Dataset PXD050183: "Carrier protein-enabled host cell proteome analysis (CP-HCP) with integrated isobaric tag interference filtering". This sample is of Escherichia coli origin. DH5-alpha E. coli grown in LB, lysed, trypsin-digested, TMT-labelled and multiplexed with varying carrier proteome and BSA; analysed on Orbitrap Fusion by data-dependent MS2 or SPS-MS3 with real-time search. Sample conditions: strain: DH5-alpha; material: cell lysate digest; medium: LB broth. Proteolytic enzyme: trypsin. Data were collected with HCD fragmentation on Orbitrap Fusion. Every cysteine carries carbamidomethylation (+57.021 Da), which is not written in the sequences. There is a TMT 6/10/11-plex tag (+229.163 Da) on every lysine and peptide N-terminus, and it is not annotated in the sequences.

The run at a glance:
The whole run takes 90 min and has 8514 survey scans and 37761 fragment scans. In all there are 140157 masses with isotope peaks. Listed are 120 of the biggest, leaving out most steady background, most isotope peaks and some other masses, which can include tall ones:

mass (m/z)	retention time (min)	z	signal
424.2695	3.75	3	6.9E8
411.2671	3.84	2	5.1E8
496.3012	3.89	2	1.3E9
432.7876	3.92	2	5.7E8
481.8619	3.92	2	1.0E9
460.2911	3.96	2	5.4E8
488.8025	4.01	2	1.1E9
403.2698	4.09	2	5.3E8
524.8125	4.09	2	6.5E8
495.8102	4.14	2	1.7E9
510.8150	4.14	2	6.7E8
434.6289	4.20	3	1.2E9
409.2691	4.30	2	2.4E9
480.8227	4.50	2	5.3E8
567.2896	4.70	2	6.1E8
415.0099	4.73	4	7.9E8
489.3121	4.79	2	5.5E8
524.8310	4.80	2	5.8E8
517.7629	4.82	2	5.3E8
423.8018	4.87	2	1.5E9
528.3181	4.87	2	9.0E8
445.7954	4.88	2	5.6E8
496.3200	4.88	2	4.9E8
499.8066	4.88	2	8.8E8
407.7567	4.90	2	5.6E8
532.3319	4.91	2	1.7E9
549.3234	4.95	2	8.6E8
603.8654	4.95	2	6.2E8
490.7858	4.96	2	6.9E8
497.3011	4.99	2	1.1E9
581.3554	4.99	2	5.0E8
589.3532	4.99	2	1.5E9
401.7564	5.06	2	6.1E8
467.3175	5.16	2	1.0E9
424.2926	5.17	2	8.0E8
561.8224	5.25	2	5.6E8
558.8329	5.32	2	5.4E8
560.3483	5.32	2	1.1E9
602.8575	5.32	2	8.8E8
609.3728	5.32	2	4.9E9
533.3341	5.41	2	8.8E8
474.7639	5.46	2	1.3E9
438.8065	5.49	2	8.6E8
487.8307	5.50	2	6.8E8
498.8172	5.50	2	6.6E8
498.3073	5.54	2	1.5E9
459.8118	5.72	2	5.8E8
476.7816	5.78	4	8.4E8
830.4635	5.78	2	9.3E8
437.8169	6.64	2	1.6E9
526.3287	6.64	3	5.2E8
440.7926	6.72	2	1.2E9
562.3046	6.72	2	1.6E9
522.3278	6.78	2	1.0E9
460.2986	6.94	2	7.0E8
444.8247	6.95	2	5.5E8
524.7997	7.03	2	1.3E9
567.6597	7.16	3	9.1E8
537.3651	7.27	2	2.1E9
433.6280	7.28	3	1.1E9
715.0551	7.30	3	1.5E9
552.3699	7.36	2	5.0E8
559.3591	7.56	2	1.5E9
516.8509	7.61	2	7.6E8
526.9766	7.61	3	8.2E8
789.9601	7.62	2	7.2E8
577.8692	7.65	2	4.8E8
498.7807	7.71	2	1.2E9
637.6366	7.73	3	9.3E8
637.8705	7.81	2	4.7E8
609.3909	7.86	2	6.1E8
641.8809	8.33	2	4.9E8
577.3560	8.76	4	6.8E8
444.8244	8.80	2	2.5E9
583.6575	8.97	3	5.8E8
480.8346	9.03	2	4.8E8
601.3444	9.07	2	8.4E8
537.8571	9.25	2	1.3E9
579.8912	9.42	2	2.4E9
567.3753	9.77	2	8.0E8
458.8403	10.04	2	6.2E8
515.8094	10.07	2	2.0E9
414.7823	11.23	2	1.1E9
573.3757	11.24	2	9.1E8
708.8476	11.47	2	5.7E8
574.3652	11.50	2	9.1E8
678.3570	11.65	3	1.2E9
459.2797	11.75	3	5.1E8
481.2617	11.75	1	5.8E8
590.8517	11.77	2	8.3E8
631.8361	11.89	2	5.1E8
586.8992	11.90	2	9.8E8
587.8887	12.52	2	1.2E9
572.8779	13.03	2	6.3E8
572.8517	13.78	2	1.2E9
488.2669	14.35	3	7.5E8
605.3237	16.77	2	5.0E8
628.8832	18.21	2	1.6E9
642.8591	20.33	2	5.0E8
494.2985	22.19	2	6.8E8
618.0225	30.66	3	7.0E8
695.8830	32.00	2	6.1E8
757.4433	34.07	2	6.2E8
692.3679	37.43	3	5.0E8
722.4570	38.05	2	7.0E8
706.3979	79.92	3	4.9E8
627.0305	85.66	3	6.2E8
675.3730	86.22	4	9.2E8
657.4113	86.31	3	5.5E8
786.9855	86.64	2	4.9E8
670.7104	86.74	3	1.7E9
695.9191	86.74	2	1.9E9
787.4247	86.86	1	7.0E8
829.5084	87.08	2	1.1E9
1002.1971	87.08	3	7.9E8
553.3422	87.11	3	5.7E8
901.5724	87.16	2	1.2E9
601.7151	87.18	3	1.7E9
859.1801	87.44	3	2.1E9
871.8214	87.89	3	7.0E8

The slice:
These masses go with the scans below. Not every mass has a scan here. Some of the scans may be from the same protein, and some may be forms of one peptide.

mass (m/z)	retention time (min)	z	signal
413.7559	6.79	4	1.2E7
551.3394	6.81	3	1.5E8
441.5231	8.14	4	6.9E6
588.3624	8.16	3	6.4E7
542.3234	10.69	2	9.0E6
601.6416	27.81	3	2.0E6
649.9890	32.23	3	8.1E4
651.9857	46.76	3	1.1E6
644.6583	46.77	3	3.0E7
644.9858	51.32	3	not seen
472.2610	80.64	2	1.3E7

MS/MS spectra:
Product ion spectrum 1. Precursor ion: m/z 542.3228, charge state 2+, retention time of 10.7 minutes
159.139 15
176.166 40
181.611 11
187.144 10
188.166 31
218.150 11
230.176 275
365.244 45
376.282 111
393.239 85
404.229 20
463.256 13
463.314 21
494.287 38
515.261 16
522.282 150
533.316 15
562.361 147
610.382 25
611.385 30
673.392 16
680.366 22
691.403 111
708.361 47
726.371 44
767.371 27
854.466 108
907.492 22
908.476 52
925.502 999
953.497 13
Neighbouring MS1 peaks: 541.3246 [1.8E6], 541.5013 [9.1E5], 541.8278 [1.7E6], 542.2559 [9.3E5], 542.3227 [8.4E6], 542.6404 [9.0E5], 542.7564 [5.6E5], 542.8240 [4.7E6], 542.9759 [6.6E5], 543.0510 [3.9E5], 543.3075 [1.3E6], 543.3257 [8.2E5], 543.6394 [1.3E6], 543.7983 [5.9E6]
Fragment matches: nothing assigned
Sequence: unknown

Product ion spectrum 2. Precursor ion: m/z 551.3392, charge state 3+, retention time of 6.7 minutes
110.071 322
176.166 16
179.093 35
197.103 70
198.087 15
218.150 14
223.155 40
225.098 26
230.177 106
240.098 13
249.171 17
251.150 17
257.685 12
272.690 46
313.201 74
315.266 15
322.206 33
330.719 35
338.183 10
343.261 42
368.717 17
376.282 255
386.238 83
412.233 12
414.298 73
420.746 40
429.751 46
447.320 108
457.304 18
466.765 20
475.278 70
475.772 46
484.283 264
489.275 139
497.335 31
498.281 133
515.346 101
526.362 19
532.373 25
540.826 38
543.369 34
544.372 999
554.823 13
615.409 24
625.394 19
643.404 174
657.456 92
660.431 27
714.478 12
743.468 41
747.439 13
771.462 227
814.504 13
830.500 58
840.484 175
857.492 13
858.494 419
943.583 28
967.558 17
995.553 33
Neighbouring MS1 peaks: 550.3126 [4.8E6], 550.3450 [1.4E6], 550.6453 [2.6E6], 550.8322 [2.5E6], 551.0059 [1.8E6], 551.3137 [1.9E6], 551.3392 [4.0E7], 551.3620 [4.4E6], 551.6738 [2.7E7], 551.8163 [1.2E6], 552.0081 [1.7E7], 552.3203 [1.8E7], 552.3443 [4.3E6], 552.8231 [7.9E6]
Fragment matches: [(110.071, "immonium H"), (272.690, "y3²⁺"), (315.266, "a1"), (343.261, "b1"), (376.282, "y1"), (414.298, "b2"), (447.320, "y2"), (489.275, "b7-H2O²⁺"), (497.335, "b3-H2O"), (498.281, "b7²⁺"), (515.346, "b3"), (526.362, "y3-H2O"), (544.372, "y3"), (554.823, "b8²⁺"), (615.409, "a4"), (625.394, "b4-H2O"), (643.404, "b4"), (657.456, "y4"), (743.468, "a5"), (771.462, "b5"), (830.500, "a6"), (840.484, "b6-H2O"), (858.494, "b6"), (967.558, "a7"), (995.553, "b7")]
Sequence: LATQQSHIPAK
Certainty: very strong
Source protein: Integration host factor subunit beta (ihfB, P0A6Y3)

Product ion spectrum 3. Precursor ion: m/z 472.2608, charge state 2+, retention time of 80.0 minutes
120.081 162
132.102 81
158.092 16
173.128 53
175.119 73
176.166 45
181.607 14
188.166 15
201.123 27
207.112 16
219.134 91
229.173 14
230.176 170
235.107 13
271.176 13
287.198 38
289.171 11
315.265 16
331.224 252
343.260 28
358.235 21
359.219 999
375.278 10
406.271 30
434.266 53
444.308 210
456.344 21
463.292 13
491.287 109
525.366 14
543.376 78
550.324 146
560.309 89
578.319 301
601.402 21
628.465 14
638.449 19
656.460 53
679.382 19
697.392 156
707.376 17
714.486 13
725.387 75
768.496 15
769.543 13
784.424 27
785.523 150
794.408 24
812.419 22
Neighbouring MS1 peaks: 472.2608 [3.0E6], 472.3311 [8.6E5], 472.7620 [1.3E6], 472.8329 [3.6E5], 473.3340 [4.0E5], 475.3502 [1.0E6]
Fragment matches: [(120.081, "immonium F"), (132.102, "y1"), (201.123, "y2-H2O"), (219.134, "y2"), (287.198, "b1"), (406.271, "a2"), (434.266, "b2"), (463.292, "a3"), (491.287, "b3"), (550.324, "a4"), (560.309, "b4-H2O"), (578.319, "b4"), (697.392, "a5"), (707.376, "b5-H2O"), (725.387, "b5"), (784.424, "a6"), (794.408, "b6-H2O"), (812.419, "b6")]
Sequence: GFGSFSL
Certainty: very strong
Source protein: Integration host factor subunit beta (ihfB, P0A6Y3)

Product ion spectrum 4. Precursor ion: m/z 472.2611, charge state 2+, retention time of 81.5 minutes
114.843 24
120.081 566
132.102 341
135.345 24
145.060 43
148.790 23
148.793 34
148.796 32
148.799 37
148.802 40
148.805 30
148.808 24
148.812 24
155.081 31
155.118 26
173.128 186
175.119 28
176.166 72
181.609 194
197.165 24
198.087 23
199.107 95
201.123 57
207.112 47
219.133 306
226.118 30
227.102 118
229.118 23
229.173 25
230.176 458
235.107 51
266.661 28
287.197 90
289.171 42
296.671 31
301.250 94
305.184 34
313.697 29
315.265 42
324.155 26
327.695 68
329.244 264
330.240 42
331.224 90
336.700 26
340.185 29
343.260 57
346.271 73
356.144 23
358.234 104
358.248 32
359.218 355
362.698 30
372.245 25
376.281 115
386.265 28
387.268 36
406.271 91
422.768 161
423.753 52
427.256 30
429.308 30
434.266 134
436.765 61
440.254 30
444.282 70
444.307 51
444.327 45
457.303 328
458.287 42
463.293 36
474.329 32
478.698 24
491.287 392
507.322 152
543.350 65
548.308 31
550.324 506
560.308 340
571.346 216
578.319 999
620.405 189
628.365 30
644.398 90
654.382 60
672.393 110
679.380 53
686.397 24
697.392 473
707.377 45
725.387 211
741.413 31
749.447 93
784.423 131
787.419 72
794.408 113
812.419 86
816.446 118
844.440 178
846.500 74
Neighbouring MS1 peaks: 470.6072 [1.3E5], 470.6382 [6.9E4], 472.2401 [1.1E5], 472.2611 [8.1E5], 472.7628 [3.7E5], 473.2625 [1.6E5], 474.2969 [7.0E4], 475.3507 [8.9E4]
The same precursor as scan 3, but 2 min later. Recurring here: that scan's b1, b2, b3, b4, b5, b6, y1 and y2.
Fragment matches: [(120.081, "immonium F"), (132.102, "y1"), (201.123, "y2-H2O"), (219.133, "y2"), (287.197, "b1"), (406.271, "a2"), (434.266, "b2"), (463.293, "a3"), (491.287, "b3"), (550.324, "a4"), (560.308, "b4-H2O"), (578.319, "b4"), (697.392, "a5"), (707.377, "b5-H2O"), (725.387, "b5"), (784.423, "a6"), (794.408, "b6-H2O"), (812.419, "b6")]
Sequence: GFGSFSL
Certainty: strong
Source protein: Integration host factor subunit beta (ihfB, P0A6Y3)

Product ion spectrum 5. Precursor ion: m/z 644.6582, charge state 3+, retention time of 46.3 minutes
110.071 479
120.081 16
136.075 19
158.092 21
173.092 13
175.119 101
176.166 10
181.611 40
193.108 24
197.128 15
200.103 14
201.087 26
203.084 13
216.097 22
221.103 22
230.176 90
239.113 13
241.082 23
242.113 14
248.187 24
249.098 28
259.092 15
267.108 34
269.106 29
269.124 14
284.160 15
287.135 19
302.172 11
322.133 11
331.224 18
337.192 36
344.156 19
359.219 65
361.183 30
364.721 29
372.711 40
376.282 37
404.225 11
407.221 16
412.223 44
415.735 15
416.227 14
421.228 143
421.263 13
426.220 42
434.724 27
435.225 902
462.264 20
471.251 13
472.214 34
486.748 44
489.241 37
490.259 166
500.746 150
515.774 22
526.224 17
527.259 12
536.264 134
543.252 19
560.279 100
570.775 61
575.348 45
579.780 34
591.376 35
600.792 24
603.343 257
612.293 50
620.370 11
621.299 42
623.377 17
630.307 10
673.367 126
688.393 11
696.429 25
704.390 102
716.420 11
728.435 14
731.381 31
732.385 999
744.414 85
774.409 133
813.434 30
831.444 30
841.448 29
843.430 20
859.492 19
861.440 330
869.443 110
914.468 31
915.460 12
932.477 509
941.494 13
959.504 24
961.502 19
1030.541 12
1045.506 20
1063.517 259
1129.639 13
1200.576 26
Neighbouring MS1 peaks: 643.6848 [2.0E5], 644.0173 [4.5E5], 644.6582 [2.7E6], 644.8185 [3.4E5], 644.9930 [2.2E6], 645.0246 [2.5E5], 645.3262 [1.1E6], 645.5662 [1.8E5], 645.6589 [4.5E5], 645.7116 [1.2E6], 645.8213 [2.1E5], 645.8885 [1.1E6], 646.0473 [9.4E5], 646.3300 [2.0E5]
Fragment matches: [(110.071, "immonium H"), (158.092, "y1-NH3"), (175.119, "y1"), (200.103, "internal-AQ"), (203.084, "internal-MA"), (239.113, "internal-EH-CO"), (249.098, "internal-EH-H2O"), (267.108, "internal-EH"), (269.106, "internal-HM"), (284.160, "internal-STL-H2O"), (287.135, "y2-NH3"), (302.172, "internal-STL"), (331.224, "a1"), (344.156, "y3-NH3"), (359.219, "b1"), (361.183, "y3"), (426.220, "b5-H2O²⁺"), (435.225, "b5²⁺"), (462.264, "a2"), (472.214, "y4-NH3"), (489.241, "y4"), (490.259, "b2"), (500.746, "b6²⁺"), (527.259, "b7-H2O²⁺"), (536.264, "b7²⁺"), (543.252, "y5-NH3"), (560.279, "y5"), (570.775, "b8-H2O²⁺"), (575.348, "a3"), (579.780, "b8²⁺"), (600.792, "y11²⁺"), (603.343, "b3"), (621.299, "b9-H2O²⁺"), (630.307, "b9²⁺"), (673.367, "y6"), (704.390, "a4"), (732.385, "b4"), (774.409, "y7"), (841.448, "a5"), (843.430, "y8-H2O"), (861.440, "y8"), (869.443, "b5"), (914.468, "y9-H2O"), (915.460, "y9-NH3"), (932.477, "y9"), (1045.506, "y10-H2O"), (1063.517, "y10"), (1200.576, "y11")]
Sequence: EMLEHMASTLAQGER
Certainty: very strong
Source protein: Integration host factor subunit beta (ihfB, P0A6Y3)

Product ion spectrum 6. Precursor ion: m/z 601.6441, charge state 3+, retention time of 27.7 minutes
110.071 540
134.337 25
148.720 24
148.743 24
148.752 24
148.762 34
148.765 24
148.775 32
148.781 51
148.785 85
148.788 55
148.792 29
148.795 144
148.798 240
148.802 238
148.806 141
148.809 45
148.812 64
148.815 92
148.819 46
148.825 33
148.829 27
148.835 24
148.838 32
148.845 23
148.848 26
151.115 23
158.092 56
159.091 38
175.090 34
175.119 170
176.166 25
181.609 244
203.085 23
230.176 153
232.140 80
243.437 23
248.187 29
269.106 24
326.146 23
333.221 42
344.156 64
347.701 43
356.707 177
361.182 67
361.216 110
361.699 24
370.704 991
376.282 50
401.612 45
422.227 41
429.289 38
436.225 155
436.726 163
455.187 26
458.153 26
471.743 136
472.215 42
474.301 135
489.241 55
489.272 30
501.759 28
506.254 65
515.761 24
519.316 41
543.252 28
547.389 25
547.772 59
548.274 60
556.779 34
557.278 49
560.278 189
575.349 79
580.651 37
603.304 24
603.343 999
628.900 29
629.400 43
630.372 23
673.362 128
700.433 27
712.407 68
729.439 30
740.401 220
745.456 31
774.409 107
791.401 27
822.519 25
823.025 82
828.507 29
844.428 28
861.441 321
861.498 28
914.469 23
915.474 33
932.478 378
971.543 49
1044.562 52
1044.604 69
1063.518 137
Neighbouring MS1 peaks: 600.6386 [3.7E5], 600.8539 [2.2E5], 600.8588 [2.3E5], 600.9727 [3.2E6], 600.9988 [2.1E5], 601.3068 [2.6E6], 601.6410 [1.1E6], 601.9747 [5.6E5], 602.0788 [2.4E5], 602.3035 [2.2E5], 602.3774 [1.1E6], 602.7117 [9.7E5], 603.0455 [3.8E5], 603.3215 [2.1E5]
Against scan 5, the neutral mass is about 129.04 Da lighter. Recurring here: that scan's y3, y4, y5, y6, y7, y8, y9 and y10. Shifted by that mass, divided by the ion's charge: scan 5's b5 to 740.401 (b4 here), b5²⁺ to 370.704 (b4²⁺ here), b6²⁺ to 436.225 (b5²⁺ here), b7²⁺ to 471.743 (b6²⁺ here).
Fragment matches: [(110.071, "immonium H"), (158.092, "y1-NH3"), (175.090, "internal-MA-CO"), (175.119, "y1"), (203.085, "internal-MA"), (269.106, "internal-HM"), (344.156, "y3-NH3"), (361.182, "y3"), (361.699, "b4-H2O²⁺"), (370.704, "b4²⁺"), (436.225, "b5²⁺"), (436.726, "b5²⁺ iso1"), (471.743, "b6²⁺"), (472.215, "y4-NH3"), (489.241, "y4"), (506.254, "b7-H2O²⁺"), (543.252, "y5-NH3"), (556.779, "b8-H2O²⁺"), (560.278, "y5"), (673.362, "y6"), (740.401, "b4"), (774.409, "y7"), (861.441, "y8"), (914.469, "y9-H2O"), (932.478, "y9"), (1063.518, "y10")]
Sequence: MLEHMASTLAQGER
Certainty: very strong
Source protein: Integration host factor subunit beta (ihfB, P0A6Y3)

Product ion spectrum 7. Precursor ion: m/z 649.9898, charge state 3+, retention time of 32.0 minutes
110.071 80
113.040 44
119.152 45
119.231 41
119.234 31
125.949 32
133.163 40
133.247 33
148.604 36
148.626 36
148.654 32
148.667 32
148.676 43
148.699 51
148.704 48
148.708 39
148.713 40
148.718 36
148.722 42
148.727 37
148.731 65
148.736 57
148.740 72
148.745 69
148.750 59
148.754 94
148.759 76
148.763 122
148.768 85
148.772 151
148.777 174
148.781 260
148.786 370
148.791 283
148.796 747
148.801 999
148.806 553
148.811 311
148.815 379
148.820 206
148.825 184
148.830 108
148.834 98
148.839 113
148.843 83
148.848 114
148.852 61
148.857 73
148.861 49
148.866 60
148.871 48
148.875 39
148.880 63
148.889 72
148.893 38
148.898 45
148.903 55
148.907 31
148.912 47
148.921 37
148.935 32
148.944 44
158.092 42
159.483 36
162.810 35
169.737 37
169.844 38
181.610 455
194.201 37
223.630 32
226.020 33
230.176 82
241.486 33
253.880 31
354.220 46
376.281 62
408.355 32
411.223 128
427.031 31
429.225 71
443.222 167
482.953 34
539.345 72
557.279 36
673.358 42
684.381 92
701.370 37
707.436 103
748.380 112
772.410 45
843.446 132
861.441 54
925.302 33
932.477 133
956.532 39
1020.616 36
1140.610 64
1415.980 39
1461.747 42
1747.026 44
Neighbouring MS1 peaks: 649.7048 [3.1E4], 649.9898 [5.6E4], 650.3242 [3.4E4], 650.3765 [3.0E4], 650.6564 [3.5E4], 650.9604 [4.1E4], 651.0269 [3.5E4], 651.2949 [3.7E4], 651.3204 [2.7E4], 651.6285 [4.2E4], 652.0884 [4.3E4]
Compared with scan 5, the neutral mass is about 15.99 Da heavier. The peaks in common include that scan's y6, y8 and y9. Shifted by that mass, divided by the ion's charge: that scan's b4 to 748.380, b5²⁺ to 443.222.
Fragment matches: [(110.071, "immonium H"), (158.092, "y1-NH3"), (443.222, "b5²⁺"), (673.358, "y6"), (748.380, "b4"), (843.446, "y8-H2O"), (861.441, "y8"), (932.477, "y9")]
Sequence: EM(ox)LEHMASTLAQGER
Certainty: strong
Source protein: Integration host factor subunit beta (ihfB, P0A6Y3)

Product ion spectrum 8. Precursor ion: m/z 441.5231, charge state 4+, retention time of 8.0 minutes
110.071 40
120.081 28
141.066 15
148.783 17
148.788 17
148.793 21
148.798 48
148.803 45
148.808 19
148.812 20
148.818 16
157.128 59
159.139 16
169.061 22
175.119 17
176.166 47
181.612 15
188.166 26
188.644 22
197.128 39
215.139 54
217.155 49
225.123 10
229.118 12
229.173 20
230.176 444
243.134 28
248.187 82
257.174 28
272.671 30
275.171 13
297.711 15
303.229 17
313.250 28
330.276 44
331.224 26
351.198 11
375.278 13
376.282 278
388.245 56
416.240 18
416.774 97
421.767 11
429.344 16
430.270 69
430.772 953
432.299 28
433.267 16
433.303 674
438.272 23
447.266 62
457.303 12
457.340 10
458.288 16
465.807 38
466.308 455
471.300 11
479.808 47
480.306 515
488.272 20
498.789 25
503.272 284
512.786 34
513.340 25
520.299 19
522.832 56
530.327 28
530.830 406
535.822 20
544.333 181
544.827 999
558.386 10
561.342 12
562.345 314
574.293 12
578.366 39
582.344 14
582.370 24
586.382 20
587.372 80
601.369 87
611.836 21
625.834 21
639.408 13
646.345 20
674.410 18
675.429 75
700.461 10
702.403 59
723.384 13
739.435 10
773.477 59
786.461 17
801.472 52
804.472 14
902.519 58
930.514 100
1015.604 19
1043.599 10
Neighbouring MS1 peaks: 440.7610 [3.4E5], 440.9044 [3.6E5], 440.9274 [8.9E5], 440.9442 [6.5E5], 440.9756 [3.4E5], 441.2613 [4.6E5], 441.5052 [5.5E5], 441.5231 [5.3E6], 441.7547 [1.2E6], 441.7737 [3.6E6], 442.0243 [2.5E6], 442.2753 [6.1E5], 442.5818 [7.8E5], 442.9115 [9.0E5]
Fragment matches: [(188.644, "y1²⁺"), (217.155, "y2²⁺"), (272.671, "y3-H2O²⁺"), (303.229, "a1"), (331.224, "b1"), (376.282, "y1"), (388.245, "b2"), (421.767, "b4-H2O²⁺"), (429.344, "internal-KV-CO"), (430.772, "b4²⁺"), (433.303, "y2"), (457.340, "internal-KV"), (471.300, "b5-H2O²⁺"), (480.306, "b5²⁺"), (503.272, "b3"), (535.822, "b6-H2O²⁺"), (544.333, "y3-H2O"), (544.827, "b6²⁺"), (562.345, "y3"), (586.382, "internal-KVE"), (601.369, "b7²⁺"), (675.429, "y4"), (786.461, "y5-H2O"), (804.472, "y5")]
Sequence: TGDKVELEGK
Certainty: very strong
Source protein: Integration host factor subunit beta (ihfB, P0A6Y3)

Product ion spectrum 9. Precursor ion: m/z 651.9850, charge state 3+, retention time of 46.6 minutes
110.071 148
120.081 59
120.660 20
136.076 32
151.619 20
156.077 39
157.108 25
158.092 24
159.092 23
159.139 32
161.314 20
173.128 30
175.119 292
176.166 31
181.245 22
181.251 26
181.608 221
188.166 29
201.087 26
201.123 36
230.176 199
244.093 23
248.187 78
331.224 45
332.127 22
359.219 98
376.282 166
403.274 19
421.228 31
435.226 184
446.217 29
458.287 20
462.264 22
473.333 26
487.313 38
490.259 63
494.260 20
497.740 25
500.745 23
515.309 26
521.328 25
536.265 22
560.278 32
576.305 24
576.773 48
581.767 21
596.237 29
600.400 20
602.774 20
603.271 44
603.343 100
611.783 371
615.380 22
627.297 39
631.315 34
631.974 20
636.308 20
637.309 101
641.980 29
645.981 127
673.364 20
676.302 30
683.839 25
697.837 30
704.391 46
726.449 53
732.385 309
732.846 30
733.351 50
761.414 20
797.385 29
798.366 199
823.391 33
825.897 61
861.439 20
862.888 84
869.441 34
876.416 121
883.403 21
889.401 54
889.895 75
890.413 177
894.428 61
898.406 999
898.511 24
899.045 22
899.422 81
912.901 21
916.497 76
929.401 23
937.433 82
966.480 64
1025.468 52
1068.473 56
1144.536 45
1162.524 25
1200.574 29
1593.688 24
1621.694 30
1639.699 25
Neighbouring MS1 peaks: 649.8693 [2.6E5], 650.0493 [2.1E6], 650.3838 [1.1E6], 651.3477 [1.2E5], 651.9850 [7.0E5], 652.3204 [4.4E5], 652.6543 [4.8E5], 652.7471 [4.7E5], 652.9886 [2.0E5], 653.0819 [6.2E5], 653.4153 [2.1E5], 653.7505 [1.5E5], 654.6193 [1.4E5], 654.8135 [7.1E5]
Fragment matches: nothing assigned
Sequence: no reliable match

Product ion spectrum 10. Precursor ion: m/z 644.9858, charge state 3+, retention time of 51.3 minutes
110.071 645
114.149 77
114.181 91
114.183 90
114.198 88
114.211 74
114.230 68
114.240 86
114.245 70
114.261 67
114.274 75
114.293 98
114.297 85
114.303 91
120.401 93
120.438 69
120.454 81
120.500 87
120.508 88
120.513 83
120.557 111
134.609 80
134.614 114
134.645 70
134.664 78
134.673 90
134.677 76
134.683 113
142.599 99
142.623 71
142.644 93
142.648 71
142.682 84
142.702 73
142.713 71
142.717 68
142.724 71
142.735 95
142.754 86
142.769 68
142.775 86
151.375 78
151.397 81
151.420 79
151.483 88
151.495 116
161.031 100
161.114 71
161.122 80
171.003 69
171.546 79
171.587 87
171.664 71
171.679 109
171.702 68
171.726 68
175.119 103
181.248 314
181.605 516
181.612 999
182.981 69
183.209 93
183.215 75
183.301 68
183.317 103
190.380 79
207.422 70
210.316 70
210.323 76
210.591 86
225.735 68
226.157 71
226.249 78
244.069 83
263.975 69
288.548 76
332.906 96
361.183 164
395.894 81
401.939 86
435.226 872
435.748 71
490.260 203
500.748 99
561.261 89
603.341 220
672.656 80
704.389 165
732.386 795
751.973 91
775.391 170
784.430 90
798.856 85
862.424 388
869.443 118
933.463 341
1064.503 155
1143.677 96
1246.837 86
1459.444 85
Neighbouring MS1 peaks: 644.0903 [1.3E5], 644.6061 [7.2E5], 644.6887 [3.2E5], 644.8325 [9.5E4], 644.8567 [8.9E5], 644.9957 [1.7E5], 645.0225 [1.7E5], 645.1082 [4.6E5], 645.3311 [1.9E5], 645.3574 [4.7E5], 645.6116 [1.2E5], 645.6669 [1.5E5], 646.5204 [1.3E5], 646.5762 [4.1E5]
Against scan 5, this peptide measures about 0.98 Da heavier. Recurring here: scan 5's b2, b3, b4, b5, b5²⁺, b6²⁺, y1 and y3. Moved by the same mass: scan 5's y5 to 561.261, y7 to 775.391, y8 to 862.424, y9 to 933.463, y10 to 1064.503.
Fragment matches: [(110.071, "immonium H"), (175.119, "y1"), (361.183, "y3"), (435.226, "b5²⁺"), (490.260, "b2"), (500.748, "b6²⁺"), (561.261, "y5"), (603.341, "b3"), (704.389, "a4"), (732.386, "b4"), (775.391, "y7"), (862.424, "y8"), (869.443, "b5"), (933.463, "y9"), (1064.503, "y10")]
Sequence: EMLEHMASTLAQ(deam)GER
Certainty: very strong
Source protein: Integration host factor subunit beta (ihfB, P0A6Y3)

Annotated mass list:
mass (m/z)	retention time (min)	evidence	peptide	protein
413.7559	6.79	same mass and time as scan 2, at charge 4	LATQQSHIPAK	ihfB
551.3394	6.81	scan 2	LATQQSHIPAK	ihfB
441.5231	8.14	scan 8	TGDKVELEGK	ihfB
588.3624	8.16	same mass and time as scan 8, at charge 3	TGDKVELEGK	ihfB
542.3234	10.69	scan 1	unassigned	-
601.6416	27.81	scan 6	MLEHMASTLAQGER	ihfB
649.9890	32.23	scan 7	EM(ox)LEHMASTLAQGER	ihfB
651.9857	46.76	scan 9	unassigned	-
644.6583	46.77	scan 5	EMLEHMASTLAQGER	ihfB
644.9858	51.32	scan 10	EMLEHMASTLAQ(deam)GER	ihfB
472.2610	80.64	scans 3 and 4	GFGSFSL	ihfB

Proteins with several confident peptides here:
- Scans 2, 3, 4, 5, 6, 7, 8 and 10: 5 peptides of Integration host factor subunit beta (ihfB, P0A6Y3). These scans cover residues 10-20, 28-42, 47-53 and 66-75 of its 94 residues.